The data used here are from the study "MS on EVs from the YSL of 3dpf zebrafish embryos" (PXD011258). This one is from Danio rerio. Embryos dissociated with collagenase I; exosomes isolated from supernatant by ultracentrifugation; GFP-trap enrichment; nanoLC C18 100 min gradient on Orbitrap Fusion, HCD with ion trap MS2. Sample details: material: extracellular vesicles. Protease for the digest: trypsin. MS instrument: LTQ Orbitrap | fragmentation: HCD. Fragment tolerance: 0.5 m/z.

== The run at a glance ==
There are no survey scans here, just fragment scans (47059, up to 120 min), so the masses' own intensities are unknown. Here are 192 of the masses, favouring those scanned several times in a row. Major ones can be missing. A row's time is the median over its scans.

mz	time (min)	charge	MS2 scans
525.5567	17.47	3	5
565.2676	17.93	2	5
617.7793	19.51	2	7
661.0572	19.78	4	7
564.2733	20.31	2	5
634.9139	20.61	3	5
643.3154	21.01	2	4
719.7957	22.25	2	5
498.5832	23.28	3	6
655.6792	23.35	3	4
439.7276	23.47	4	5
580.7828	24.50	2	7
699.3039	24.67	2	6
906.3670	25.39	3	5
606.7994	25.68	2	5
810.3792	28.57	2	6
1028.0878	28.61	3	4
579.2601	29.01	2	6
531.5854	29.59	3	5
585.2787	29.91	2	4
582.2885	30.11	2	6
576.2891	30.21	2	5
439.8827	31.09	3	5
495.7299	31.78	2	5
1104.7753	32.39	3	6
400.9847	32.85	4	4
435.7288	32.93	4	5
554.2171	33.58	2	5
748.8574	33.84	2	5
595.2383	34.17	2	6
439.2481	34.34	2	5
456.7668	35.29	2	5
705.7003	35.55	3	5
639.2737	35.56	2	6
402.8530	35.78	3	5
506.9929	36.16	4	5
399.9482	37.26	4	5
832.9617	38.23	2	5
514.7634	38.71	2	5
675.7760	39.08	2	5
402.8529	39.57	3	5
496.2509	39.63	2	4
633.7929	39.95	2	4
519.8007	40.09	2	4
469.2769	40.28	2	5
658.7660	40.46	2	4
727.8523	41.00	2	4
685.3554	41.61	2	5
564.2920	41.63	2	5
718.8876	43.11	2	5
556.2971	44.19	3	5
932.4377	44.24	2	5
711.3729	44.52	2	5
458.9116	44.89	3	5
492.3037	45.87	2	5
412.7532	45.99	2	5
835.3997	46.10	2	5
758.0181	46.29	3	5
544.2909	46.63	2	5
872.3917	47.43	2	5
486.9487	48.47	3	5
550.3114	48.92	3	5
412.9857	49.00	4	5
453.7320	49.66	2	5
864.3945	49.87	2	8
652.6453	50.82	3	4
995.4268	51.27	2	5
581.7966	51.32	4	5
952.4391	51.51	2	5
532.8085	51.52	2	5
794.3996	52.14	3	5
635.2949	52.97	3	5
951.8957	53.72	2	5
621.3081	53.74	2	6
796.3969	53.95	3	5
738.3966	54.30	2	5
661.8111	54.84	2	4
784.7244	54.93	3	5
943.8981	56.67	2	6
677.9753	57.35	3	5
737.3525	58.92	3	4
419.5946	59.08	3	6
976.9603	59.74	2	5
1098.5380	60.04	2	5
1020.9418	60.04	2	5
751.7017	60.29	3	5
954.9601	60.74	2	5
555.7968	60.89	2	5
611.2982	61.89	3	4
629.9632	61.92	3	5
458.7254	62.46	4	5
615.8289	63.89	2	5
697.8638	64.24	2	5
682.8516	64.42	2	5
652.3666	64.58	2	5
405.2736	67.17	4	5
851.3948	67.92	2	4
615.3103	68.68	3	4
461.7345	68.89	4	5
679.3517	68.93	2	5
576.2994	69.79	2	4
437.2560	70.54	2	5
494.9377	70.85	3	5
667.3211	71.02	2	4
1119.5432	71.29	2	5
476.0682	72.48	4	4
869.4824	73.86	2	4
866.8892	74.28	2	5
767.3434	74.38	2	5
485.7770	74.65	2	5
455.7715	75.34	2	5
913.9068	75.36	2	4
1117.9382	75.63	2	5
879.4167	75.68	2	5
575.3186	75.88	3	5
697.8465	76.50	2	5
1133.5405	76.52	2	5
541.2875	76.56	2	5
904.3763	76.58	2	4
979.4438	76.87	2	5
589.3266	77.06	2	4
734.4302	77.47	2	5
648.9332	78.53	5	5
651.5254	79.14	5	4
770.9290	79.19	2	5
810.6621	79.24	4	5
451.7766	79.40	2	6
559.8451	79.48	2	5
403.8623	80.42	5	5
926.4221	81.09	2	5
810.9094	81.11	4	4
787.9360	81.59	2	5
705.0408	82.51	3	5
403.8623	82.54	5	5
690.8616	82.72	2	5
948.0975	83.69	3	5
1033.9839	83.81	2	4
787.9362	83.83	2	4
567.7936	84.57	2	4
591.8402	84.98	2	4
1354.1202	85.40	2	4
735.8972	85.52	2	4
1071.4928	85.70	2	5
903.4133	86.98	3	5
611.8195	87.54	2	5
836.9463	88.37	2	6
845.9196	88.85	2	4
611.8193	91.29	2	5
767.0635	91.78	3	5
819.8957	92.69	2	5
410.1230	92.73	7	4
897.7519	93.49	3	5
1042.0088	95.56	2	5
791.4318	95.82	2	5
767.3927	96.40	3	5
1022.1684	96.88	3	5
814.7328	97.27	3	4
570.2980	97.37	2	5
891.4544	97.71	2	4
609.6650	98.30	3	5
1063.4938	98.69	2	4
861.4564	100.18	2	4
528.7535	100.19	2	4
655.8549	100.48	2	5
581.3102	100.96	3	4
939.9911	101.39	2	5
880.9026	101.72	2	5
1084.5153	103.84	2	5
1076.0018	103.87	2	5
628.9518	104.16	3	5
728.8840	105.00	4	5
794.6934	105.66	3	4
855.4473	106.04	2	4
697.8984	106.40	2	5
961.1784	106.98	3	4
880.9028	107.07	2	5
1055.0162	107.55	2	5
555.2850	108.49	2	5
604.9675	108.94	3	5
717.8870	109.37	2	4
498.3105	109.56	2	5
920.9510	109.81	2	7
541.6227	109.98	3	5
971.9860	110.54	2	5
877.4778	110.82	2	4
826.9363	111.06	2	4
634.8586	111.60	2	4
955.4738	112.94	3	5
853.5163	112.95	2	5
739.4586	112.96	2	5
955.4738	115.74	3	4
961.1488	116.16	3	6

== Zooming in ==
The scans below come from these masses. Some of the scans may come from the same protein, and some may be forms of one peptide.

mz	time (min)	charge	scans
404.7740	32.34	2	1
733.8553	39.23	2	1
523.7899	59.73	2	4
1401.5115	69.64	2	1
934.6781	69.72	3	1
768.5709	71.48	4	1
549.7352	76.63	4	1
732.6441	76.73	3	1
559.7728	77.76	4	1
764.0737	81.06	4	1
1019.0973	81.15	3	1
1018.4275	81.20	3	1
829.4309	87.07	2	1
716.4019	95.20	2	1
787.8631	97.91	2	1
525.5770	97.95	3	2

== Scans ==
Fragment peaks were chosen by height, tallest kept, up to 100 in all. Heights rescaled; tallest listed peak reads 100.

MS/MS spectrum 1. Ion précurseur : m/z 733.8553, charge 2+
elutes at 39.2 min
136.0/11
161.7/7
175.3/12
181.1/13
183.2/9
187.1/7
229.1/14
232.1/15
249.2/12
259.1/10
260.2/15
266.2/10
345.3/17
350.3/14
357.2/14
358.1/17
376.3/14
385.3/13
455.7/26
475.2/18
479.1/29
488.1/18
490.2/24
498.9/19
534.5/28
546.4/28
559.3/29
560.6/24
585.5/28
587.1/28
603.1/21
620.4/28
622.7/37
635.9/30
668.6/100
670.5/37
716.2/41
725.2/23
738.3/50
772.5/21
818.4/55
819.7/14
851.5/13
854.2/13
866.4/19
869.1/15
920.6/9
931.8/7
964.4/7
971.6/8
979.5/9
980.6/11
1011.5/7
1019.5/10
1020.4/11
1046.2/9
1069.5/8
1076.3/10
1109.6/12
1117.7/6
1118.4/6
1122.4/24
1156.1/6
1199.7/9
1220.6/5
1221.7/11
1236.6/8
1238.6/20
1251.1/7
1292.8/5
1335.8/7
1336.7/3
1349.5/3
Assigned peaks: y1 = 175.3; y2 = 232.1; y3 = 345.3; y6 = 738.3; y7 = 851.5; y8 = 980.6; y9 = 1109.6; y10 = 1238.6; y11 = 1335.8; y11^2+ = 668.6; b2 = 229.1; b3 = 358.1; b7 = 866.4; b9 = 1122.4; b11 = 1292.8; y10-H2O = 1220.6; precursor-H2O^2+ = 725.2; y11 isotope = 1336.7
Sequence: MPEEELHQQIGR, probability 0.99
Protein: NPC intracellular cholesterol transporter 1 isoform X1 (npc1, A0A2R8Q2J0)

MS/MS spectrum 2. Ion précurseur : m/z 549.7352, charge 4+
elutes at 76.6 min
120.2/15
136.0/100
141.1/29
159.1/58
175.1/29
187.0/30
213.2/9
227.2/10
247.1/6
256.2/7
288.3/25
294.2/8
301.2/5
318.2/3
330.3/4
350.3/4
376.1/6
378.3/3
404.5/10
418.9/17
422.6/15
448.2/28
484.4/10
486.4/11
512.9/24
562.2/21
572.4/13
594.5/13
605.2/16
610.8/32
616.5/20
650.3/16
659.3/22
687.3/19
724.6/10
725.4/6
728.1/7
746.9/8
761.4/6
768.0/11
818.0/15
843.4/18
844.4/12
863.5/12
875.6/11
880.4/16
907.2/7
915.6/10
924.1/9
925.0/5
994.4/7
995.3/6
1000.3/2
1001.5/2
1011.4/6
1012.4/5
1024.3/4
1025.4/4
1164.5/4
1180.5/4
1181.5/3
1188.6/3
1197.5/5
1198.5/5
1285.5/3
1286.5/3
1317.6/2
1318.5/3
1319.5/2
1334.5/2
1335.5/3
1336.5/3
Assigned peaks: y1 = 175.1; y2 = 288.3; y3 = 448.2; y7 = 880.4; y9 = 1197.5; y10 = 1334.5; y13^2+ = 875.6; y14^2+ = 924.1; y14^3+ = 616.5; b2 = 187.0; b11^2+ = 687.3; y7-NH3 = 863.5; y8-NH3 = 994.4; y9-NH3 = 1180.5; y10-NH3 = 1317.6; y4 or b5 = 562.2; y12^2+ or b13^2+ = 818.0; imm(F) = 120.2; imm(Y) = 136.0; imm(W) = 159.1; y9-NH3 isotope = 1181.5
Sequence: GEYPDYHHWMGFNNC[Carbamidomethyl]IR, probability 0.99
Protein: Crystallin, gamma MX,-like 2 (crygmxl2, Q4VBU2)

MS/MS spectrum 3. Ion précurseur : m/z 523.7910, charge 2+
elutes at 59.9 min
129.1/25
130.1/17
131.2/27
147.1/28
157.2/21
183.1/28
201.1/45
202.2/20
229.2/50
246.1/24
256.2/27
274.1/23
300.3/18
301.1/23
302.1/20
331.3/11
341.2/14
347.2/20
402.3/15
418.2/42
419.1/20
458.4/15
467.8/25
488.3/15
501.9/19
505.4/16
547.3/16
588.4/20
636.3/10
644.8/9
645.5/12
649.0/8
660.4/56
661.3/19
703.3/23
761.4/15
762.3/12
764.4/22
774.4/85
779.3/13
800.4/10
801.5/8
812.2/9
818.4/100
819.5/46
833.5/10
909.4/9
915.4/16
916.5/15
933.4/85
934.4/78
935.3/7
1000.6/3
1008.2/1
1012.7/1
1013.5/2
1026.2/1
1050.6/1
Assigned peaks: none made
Sequence: none found

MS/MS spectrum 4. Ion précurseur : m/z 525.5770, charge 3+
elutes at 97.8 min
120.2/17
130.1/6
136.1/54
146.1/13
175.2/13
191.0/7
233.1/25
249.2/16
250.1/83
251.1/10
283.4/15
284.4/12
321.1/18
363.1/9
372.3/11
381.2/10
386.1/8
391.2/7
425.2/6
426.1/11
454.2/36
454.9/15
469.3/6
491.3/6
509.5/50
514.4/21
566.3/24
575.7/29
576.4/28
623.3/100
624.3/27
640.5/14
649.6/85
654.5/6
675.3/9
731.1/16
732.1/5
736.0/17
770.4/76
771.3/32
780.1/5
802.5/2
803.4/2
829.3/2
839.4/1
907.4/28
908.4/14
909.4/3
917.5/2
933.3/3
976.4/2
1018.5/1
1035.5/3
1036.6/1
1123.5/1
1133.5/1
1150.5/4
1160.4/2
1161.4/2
Assigned peaks: y1 = 175.2; y3 = 469.3; y4 = 566.3; y5 = 623.3; y6 = 770.4; y6^2+ = 386.1; y7 = 907.4; y7^2+ = 454.2; y8 = 1035.5; y9 = 1150.5; y9^2+ = 575.7; y10^2+ = 649.6; y11^2+ = 731.1; b3 = 425.2; y10-H2O^2+ = 640.5; a2 = 250.1; imm(F) = 120.2; imm(Y) = 136.1; y5 isotope = 624.3; y6 isotope = 771.3; y7 isotope = 908.4; y8 isotope = 1036.6
Sequence: NYFDQHFGPFFR, probability 0.99
Protein: NPC intracellular cholesterol transporter 1 isoform X1 (npc1, A0A2R8Q2J0)

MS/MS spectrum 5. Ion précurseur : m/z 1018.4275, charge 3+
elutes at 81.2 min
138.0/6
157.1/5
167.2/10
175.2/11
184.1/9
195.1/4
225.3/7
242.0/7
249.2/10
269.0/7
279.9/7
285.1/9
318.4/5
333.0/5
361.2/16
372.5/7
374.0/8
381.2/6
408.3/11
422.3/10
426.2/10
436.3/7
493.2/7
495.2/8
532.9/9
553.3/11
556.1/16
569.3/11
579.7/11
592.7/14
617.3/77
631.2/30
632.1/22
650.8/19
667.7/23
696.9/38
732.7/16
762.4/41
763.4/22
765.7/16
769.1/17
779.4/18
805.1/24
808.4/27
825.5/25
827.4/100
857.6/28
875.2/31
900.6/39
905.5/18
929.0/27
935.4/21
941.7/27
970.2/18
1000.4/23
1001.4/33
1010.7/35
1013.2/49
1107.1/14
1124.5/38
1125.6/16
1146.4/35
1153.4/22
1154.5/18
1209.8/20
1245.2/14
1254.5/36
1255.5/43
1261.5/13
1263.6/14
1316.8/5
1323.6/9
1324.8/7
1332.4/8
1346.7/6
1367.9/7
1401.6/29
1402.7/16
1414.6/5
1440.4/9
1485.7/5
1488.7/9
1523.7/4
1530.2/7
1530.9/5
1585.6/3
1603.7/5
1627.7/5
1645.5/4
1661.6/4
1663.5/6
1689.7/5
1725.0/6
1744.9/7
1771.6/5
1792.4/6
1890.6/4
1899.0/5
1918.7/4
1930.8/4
Assigned peaks: y1 = 175.2; y6 = 763.4; y9 = 1153.4; y10 = 1254.5; y11 = 1401.6; y12^2+ = 765.7; y13 = 1661.6; b9 = 1124.5; b10 = 1261.5; b10^2+ = 631.2; b11^2+ = 696.9; b12 = 1523.7; b12^2+ = 762.4; b14^2+ = 900.6; b18^2+ = 1146.4; b23^2+ = 1440.4; y1-H2O = 157.1; y3-NH3 = 436.3; y7-H2O = 905.5; y20-H2O^2+ = 1245.2; a2 = 249.2; b9 isotope = 1125.6; y9 isotope = 1154.5; y11 isotope = 1402.7
Sequence: IYNRPEMYGHMMEFTDDC[Carbamidomethyl]PNVYDR, probability 0.90
Protein: Crystallin, gamma MX,-like 2 (crygmxl2, Q4VBU2)

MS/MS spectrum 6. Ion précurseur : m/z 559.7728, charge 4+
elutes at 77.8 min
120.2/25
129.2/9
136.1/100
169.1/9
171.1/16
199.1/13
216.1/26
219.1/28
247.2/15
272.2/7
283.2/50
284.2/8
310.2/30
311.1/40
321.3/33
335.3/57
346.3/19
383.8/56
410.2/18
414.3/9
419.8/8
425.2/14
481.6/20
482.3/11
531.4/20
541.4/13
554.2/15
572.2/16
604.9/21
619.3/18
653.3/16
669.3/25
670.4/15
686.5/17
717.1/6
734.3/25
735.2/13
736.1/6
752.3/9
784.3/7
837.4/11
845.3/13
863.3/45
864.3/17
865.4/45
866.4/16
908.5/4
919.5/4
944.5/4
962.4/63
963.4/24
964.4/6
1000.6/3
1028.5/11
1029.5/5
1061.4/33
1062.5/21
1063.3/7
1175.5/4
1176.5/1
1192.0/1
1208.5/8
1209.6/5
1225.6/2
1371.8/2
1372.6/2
Assigned peaks: y2 = 310.2; y3 = 425.2; y5 = 619.3; y6 = 734.3; y7 = 863.3; y8 = 962.4; y8^2+ = 481.6; y9 = 1061.4; y9^2+ = 531.4; y10 = 1208.5; y11^2+ = 686.5; y13^2+ = 784.3; b3 = 414.3; b5 = 572.2; b6 = 669.3; b6^2+ = 335.3; b7^2+ = 383.8; b8 = 865.4; b9 = 1028.5; b10 = 1175.5; b13^2+ = 752.3; y7-H2O = 845.3; b5-H2O = 554.2; a8 = 837.4; y10^2+ or b16^3+ = 604.9; imm(F) = 120.2; imm(Y) = 136.1; y6 isotope = 735.2; y7 isotope = 864.3; b8 isotope = 866.4; y8 isotope = 963.4; b9 isotope = 1029.5; y9 isotope = 1062.5; b10 isotope = 1176.5; y10 isotope = 1209.6
Sequence: YLHTGPPVYFVVEDGHDYK, probability 0.99
Protein: NPC intracellular cholesterol transporter 1 isoform X1 (npc1, A0A2R8Q2J0)

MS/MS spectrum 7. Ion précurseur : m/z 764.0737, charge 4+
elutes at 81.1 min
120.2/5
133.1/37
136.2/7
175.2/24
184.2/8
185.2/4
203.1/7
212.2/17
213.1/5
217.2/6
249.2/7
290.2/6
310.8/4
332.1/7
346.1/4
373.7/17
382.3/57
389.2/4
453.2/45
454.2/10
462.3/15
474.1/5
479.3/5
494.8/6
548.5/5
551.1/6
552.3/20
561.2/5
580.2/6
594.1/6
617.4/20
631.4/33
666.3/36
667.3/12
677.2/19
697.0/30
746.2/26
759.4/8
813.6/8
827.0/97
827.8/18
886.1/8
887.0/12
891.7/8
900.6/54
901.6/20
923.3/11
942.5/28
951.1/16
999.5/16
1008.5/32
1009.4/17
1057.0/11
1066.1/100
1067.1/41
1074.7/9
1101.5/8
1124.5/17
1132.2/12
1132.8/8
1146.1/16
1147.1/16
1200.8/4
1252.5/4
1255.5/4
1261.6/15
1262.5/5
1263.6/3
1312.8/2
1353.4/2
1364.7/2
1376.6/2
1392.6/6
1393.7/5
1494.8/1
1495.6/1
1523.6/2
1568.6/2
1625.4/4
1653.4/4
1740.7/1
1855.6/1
The same neutral mass as scan 5, at another charge and at about the same time. Recurring here: that scan's b9, b10, b10^2+, b11^2+, b12, b14^2+, b18^2+ and y1.
Assigned peaks: y1 = 175.2; y2 = 290.2; y3 = 453.2; y4 = 552.3; y5 = 666.3; y6^2+ = 382.3; y7 = 923.3; y7^2+ = 462.3; b9 = 1124.5; b10 = 1261.6; b10^2+ = 631.4; b11 = 1392.6; b11^2+ = 697.0; b12 = 1523.6; b13^2+ = 827.0; b14^2+ = 900.6; b15^2+ = 951.1; b16^2+ = 1008.5; b17^2+ = 1066.1; b18^2+ = 1146.1; y18-H2O^2+ = 1132.2; b16-H2O^2+ = 999.5; b17-H2O^2+ = 1057.0; a2 = 249.2; b14-H2O^2+ or b14-NH3^2+ = 891.7; imm(F) = 120.2; imm(Y) = 136.2; y3 isotope = 454.2; y5 isotope = 667.3; b10 isotope = 1262.5; b11 isotope = 1393.7
Sequence: IYNRPEMYGHMMEFTDDC[Carbamidomethyl]PNVYDR, probability 0.99
Protein: Crystallin, gamma MX,-like 2 (crygmxl2, Q4VBU2)

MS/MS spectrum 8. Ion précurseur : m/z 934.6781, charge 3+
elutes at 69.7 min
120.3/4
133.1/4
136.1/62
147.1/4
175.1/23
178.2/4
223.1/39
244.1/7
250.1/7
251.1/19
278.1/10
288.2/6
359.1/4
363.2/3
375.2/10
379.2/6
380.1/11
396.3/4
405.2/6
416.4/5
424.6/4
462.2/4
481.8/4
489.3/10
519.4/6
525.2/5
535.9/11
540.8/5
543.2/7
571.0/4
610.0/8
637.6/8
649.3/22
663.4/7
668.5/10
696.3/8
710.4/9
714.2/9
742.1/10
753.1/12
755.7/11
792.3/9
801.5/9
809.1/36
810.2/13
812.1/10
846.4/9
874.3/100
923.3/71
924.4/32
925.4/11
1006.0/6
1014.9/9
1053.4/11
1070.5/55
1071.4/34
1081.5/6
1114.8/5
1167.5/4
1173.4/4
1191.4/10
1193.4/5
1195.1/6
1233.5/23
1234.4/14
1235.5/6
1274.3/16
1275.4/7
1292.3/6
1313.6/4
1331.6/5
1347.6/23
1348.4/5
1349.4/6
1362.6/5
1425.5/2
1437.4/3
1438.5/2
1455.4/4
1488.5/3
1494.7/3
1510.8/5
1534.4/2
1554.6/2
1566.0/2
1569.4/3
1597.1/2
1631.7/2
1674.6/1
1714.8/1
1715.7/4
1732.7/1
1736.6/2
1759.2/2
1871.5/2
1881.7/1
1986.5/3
Assigned peaks: y1 = 175.1; y2 = 288.2; y3 = 375.2; y4 = 489.3; y5 = 649.3; y6 = 809.1; y6^2+ = 405.2; y7 = 923.3; y7^2+ = 462.2; y8 = 1070.5; y8^2+ = 535.9; y9 = 1233.5; y10 = 1347.6; y11^2+ = 755.7; b2 = 251.1; b3 = 380.1; b6 = 714.2; b10 = 1191.4; b11 = 1292.3; b12 = 1455.4; b13 = 1569.4; y6-NH3 = 792.3; y8-NH3 = 1053.4; b6-H2O = 696.3; b10-H2O = 1173.4; b11-H2O = 1274.3; b11-H2O^2+ = 637.6; b12-H2O = 1437.4; a2 = 223.1; imm(Y) = 136.1; y6 isotope = 810.2; y7 isotope = 924.4; y8 isotope = 1071.4; y9 isotope = 1234.4; b11-H2O isotope = 1275.4; y10 isotope = 1348.4; b12-H2O isotope = 1438.5
Sequence: SYEC[Carbamidomethyl]SSDC[Carbamidomethyl]SDTYNYFNC[Carbamidomethyl]C[Carbamidomethyl]NSIR, probability 0.99
Protein: Crystallin, gamma MX,-like 2 (crygmxl2, Q4VBU2)

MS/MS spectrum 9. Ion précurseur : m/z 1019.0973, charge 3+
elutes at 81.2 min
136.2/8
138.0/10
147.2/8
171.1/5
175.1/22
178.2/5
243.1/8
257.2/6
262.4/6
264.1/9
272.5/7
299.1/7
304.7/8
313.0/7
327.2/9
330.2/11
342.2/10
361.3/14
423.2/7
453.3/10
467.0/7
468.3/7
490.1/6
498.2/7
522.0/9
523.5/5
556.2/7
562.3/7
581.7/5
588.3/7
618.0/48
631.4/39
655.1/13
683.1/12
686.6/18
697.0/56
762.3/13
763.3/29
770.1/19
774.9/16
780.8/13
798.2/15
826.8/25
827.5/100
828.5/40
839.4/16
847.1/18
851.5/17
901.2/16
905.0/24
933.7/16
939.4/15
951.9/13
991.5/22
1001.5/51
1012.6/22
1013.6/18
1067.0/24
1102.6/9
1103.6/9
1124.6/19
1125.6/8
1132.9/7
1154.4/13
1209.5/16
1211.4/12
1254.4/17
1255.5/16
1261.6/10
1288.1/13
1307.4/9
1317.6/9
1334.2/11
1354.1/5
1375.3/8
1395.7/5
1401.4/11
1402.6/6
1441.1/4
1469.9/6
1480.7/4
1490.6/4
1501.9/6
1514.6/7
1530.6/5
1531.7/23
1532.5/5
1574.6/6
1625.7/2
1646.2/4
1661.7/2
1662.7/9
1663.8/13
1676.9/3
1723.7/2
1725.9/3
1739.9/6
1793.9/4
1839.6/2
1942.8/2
Assigned peaks: y1 = 175.1; y3 = 453.3; y6 = 763.3; y10 = 1254.4; y11 = 1401.4; y12 = 1530.6; y13 = 1661.7; b9 = 1124.6; b10 = 1261.6; b10^2+ = 631.4; b11^2+ = 697.0; b12^2+ = 762.3; b13^2+ = 826.8; precursor-H2O^3+ = 1012.6; imm(Y) = 136.2; b9 isotope = 1125.6; y10 isotope = 1255.5; y11 isotope = 1402.6
Sequence: IYNRPEMYGHMMEFTDDC[Carbamidomethyl]PNVYDR selected as M+2, probability 0.85
Protein: Crystallin, gamma MX,-like 2 (crygmxl2, Q4VBU2)

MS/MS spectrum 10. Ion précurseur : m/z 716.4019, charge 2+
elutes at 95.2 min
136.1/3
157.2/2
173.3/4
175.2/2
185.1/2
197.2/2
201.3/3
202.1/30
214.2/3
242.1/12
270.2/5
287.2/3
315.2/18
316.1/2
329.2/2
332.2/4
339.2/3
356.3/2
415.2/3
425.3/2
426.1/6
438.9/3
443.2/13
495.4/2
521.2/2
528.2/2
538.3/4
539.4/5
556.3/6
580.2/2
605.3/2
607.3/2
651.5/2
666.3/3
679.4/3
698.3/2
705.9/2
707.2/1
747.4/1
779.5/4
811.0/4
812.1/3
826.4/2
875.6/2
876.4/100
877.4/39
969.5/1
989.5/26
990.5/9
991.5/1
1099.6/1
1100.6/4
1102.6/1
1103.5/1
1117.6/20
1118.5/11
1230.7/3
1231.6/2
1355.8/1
Assigned peaks: y1 = 175.2; y5 = 666.3; y6 = 779.5; y7 = 876.4; y7^2+ = 438.9; y8 = 989.5; y8^2+ = 495.4; y9 = 1117.6; y10 = 1230.7; b2 = 202.1; b3 = 315.2; b4 = 443.2; b5 = 556.3; y4-NH3 = 521.2; y9-NH3 = 1100.6; b2-NH3 = 185.1; b4-H2O = 425.3; b4-NH3 = 426.1; b5-NH3 = 539.4; a3 = 287.2; a4 = 415.2; a5 = 528.2; imm(Y) = 136.1; y7 isotope = 877.4; y8 isotope = 990.5; y9 isotope = 1118.5; y10 isotope = 1231.6
Sequence: SNIQIPLQYLSR, probability 0.99
Protein: NPC intracellular cholesterol transporter 1 isoform X1 (npc1, A0A2R8Q2J0)

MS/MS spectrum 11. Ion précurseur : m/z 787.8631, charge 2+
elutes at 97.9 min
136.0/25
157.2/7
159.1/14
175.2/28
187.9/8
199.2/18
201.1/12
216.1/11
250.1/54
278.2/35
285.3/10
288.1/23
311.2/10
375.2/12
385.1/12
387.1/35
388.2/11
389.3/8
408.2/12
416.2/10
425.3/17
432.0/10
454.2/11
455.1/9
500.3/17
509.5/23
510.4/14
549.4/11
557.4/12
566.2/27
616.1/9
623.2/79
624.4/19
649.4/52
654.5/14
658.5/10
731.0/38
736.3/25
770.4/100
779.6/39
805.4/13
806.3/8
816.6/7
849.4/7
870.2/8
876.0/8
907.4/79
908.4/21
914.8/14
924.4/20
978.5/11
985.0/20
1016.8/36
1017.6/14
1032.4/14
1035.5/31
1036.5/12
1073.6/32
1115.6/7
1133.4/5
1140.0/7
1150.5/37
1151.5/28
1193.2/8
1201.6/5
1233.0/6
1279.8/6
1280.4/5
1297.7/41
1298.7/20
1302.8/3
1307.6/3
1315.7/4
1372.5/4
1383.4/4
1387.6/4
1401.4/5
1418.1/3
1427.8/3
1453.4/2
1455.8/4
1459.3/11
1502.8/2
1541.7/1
The same neutral mass as scan 4, at another charge and at about the same time. Shared peaks include scan 4's y5, y6, y7, y7^2+, y8, y9, y10^2+ and y11^2+.
Assigned peaks: y1 = 175.2; y4 = 566.2; y5 = 623.2; y6 = 770.4; y7 = 907.4; y7^2+ = 454.2; y8 = 1035.5; y9 = 1150.5; y10 = 1297.7; y10^2+ = 649.4; y11^2+ = 731.0; b2 = 278.2; b3 = 425.3; b6 = 805.4; y1-H2O = 157.2; y9-NH3 = 1133.4; b3-NH3 = 408.2; a2 = 250.1; a7 = 924.4; a11 = 1372.5; imm(Y) = 136.0; y5 isotope = 624.4; b6 isotope = 806.3; y7 isotope = 908.4; y8 isotope = 1036.5; y9 isotope = 1151.5; y10 isotope = 1298.7
Sequence: NYFDQHFGPFFR, probability 0.99
Protein: NPC intracellular cholesterol transporter 1 isoform X1 (npc1, A0A2R8Q2J0)

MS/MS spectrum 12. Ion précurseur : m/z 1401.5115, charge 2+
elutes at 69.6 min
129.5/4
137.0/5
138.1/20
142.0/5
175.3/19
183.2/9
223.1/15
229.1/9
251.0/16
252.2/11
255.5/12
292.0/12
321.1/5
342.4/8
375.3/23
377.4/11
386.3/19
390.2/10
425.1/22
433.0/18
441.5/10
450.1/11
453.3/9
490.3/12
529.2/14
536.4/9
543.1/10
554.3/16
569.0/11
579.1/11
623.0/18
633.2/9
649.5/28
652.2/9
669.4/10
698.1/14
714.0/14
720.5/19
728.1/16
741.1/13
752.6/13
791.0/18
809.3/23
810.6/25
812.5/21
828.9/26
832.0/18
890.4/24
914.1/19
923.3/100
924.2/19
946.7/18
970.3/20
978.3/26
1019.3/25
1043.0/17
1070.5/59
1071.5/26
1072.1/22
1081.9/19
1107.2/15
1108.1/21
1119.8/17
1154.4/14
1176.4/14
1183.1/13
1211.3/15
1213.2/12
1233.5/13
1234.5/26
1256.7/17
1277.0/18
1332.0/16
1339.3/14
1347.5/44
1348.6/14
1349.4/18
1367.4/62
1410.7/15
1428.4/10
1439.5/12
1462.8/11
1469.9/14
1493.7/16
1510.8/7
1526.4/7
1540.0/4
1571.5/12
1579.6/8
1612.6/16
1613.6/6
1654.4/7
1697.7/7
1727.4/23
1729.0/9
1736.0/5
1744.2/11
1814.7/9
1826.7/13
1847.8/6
Same neutral mass as scan 8, in a different charge state and at about the same time. Recurring here: that scan's y1, y3, y5, y6, y7, y8, y9 and y10.
Assigned peaks: y1 = 175.3; y3 = 375.3; y5 = 649.5; y6 = 809.3; y7 = 923.3; y8 = 1070.5; y9 = 1233.5; y10 = 1347.5; y11 = 1510.8; b2 = 251.0; b6 = 714.0; a2 = 223.1; y7 isotope = 924.2; y8 isotope = 1071.5; y10 isotope = 1348.6
Sequence: SYEC[Carbamidomethyl]SSDC[Carbamidomethyl]SDTYNYFNC[Carbamidomethyl]C[Carbamidomethyl]NSIR, probability 0.99
Protein: Crystallin, gamma MX,-like 2 (crygmxl2, Q4VBU2)

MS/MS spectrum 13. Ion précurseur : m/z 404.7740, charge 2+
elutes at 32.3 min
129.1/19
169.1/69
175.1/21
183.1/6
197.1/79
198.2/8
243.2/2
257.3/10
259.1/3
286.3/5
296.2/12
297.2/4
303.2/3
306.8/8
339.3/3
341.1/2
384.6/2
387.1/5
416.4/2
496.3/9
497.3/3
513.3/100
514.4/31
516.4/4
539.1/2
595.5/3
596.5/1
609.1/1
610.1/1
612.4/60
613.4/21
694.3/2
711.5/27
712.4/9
Assigned peaks: y4 = 513.3; y4^2+ = 257.3; y5 = 612.4; y5^2+ = 306.8; b2 = 197.1; b3 = 296.2; y1-H2O = 129.1; y2-NH3 = 243.2; y3-H2O = 339.3; y4-NH3 = 496.3; y5-NH3 = 595.5; a2 = 169.1; y4-NH3 isotope = 497.3; y4 isotope = 514.4; y5-NH3 isotope = 596.5; y5 isotope = 613.4
Sequence: VPVRPIK, probability 0.30; else PVPVLRK, probability 0.25
Protein: Granulin a isoform X1 (grna, A0A8M3B8B0), if the peptide is right

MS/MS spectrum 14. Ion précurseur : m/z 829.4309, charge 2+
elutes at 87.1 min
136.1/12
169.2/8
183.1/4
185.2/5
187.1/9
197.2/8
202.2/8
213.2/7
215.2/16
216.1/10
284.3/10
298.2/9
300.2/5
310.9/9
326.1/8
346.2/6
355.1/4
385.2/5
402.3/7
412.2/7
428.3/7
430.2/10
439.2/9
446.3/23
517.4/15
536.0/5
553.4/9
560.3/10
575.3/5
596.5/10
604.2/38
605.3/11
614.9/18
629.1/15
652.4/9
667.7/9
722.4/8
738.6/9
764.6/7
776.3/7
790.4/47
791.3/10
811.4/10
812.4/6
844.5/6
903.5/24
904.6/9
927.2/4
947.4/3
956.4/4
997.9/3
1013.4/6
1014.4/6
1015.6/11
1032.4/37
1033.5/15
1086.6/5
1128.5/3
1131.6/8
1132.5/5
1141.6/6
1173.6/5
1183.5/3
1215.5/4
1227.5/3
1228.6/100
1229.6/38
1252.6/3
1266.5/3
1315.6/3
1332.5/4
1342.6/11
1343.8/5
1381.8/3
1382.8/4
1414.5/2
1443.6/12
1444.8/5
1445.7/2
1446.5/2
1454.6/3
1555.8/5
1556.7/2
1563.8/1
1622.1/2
Assigned peaks: y4 = 446.3; y5 = 517.4; y6 = 604.2; y7 = 790.4; y8 = 903.5; y9 = 1032.4; y10 = 1131.6; y11 = 1228.6; y11^2+ = 614.9; y12 = 1342.6; y13 = 1443.6; y13^2+ = 722.4; b2 = 215.2; b4 = 430.2; b10 = 1141.6; y9-H2O = 1014.4; y9-NH3 = 1015.6; b2-H2O = 197.2; b3-H2O = 298.2; b4-H2O = 412.2; a2 = 187.1; a4 = 402.3; y6 isotope = 605.3; y7 isotope = 791.3; y8 isotope = 904.6; y9 isotope = 1033.5; y10 isotope = 1132.5; y11 isotope = 1229.6; y12 isotope = 1343.8; y13 isotope = 1444.8
Sequence: ITTNPVELWSAPSSR, probability 0.99
Protein: NPC intracellular cholesterol transporter 1 isoform X1 (npc1, A0A2R8Q2J0)

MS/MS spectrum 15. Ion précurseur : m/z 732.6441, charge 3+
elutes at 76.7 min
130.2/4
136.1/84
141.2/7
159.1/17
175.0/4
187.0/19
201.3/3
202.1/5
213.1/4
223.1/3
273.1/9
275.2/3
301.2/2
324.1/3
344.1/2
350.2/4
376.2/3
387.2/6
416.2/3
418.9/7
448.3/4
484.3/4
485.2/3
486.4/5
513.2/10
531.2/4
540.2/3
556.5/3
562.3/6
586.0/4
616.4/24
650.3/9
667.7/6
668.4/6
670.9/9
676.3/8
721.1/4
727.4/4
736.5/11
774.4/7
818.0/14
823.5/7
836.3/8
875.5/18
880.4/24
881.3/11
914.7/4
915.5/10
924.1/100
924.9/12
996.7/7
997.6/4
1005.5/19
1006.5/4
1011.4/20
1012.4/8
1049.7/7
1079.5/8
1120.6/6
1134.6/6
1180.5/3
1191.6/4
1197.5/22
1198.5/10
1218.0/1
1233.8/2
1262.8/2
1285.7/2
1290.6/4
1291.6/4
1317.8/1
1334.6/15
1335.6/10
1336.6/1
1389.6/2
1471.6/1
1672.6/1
Same neutral mass as scan 2, in a different charge state and at about the same time. Recurring here: that scan's y1, y3, y7, y9, y10, y13^2+, y14^2+ and y14^3+.
Assigned peaks: y1 = 175.0; y3 = 448.3; y5 = 676.3; y6 = 823.5; y7 = 880.4; y8 = 1011.4; y9 = 1197.5; y10 = 1334.6; y10^2+ = 667.7; y11 = 1471.6; y11^2+ = 736.5; y13^2+ = 875.5; y14^2+ = 924.1; y14^3+ = 616.4; y15^2+ = 1005.5; y15^3+ = 670.9; b2 = 187.0; b3 = 350.2; y9-NH3 = 1180.5; y12^2+ or b13^2+ = 818.0; imm(Y) = 136.1; imm(W) = 159.1; y7 isotope = 881.3; y8 isotope = 1012.4; y9 isotope = 1198.5; y10 isotope = 1335.6
Sequence: GEYPDYHHWMGFNNC[Carbamidomethyl]IR, probability 0.99
Protein: Crystallin, gamma MX,-like 2 (crygmxl2, Q4VBU2)

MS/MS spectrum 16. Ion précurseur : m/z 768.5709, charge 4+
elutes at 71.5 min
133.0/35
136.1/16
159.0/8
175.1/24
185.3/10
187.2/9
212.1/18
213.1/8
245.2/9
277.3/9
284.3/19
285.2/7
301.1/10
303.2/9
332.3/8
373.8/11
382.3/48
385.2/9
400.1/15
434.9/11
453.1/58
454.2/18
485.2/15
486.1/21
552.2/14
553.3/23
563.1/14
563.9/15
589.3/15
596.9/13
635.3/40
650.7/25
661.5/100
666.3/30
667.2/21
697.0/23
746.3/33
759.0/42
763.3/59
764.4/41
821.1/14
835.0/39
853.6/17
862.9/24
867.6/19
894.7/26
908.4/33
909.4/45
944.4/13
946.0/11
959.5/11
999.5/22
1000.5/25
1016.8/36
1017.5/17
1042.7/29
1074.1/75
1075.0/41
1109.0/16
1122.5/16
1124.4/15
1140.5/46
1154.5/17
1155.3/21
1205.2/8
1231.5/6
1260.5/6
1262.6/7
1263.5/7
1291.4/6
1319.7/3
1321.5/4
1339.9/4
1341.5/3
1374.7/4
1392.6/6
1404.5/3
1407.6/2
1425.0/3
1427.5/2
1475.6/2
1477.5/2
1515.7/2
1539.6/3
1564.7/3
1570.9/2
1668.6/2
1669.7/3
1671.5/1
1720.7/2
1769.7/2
Assigned peaks: y1 = 175.1; y3 = 453.1; y4 = 552.2; y5 = 666.3; y6 = 763.3; y6^2+ = 382.3; y21^2+ = 1339.9; b9 = 1124.4; b9^2+ = 563.1; b11 = 1392.6; b11^2+ = 697.0; b12 = 1539.6; b13 = 1668.6; b13^2+ = 835.0; b14^2+ = 908.4; b16^2+ = 1016.8; b17^2+ = 1074.1; y6-NH3 = 746.3; b11-H2O = 1374.7; imm(Y) = 136.1; y3 isotope = 454.2
Sequence: IYNRPEMYGHMM[Oxidation]EFTDDC[Carbamidomethyl]PNVYDR selected as M+2, probability 0.40; else IYNRPEMYGHMM[Oxidation]EFTDDC[Carbamidomethyl]PN[Deamidated]VYDR selected as M+1, probability 0.20; else IYNRPEM[Oxidation]YGHMMEFTDDC[Carbamidomethyl]PNVYDR selected as M+2, probability 0.15; else IYN[Deamidated]RPEMYGHMM[Oxidation]EFTDDC[Carbamidomethyl]PNVYDR selected as M+1, probability 0.15
Protein: Crystallin, gamma MX,-like 2 (crygmxl2, Q4VBU2)

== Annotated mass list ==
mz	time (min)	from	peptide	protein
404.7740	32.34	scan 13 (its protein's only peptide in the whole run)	VPVRPIK (only a guess)	grna, if the peptide is right (rests on one peptide)
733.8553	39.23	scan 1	MPEEELHQQIGR	npc1
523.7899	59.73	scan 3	unknown	-
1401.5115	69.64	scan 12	SYEC[Carbamidomethyl]SSDC[Carbamidomethyl]SDTYNYFNC[Carbamidomethyl]C[Carbamidomethyl]NSIR	crygmxl2
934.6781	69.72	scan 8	SYEC[Carbamidomethyl]SSDC[Carbamidomethyl]SDTYNYFNC[Carbamidomethyl]C[Carbamidomethyl]NSIR	crygmxl2
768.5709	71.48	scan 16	IYNRPEMYGHMM[Oxidation]EFTDDC[Carbamidomethyl]PNVYDR selected as M+2 (modification uncertain)	crygmxl2
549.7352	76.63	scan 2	GEYPDYHHWMGFNNC[Carbamidomethyl]IR	crygmxl2
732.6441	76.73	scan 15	GEYPDYHHWMGFNNC[Carbamidomethyl]IR	crygmxl2
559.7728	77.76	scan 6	YLHTGPPVYFVVEDGHDYK	npc1
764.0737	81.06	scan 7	IYNRPEMYGHMMEFTDDC[Carbamidomethyl]PNVYDR	crygmxl2
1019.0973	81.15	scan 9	IYNRPEMYGHMMEFTDDC[Carbamidomethyl]PNVYDR selected as M+2	crygmxl2
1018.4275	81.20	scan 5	IYNRPEMYGHMMEFTDDC[Carbamidomethyl]PNVYDR	crygmxl2
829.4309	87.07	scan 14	ITTNPVELWSAPSSR	npc1
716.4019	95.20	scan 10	SNIQIPLQYLSR	npc1
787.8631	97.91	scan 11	NYFDQHFGPFFR	npc1
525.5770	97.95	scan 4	NYFDQHFGPFFR	npc1

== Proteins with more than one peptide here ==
- Scans 1, 4, 6, 10, 11 and 14: 5 peptides of NPC intracellular cholesterol transporter 1 isoform X1 (npc1, A0A2R8Q2J0). These scans cover residues 90-101, 376-390, 396-407, 717-728 and 882-900 of its 1277 residues.
- Scans 2, 5, 7, 8, 9, 12, 15 and 16: 3 peptides of Crystallin, gamma MX,-like 2 (crygmxl2, Q4VBU2). These scans cover residues 16-37, 61-77 and 93-116 of its 176 residues.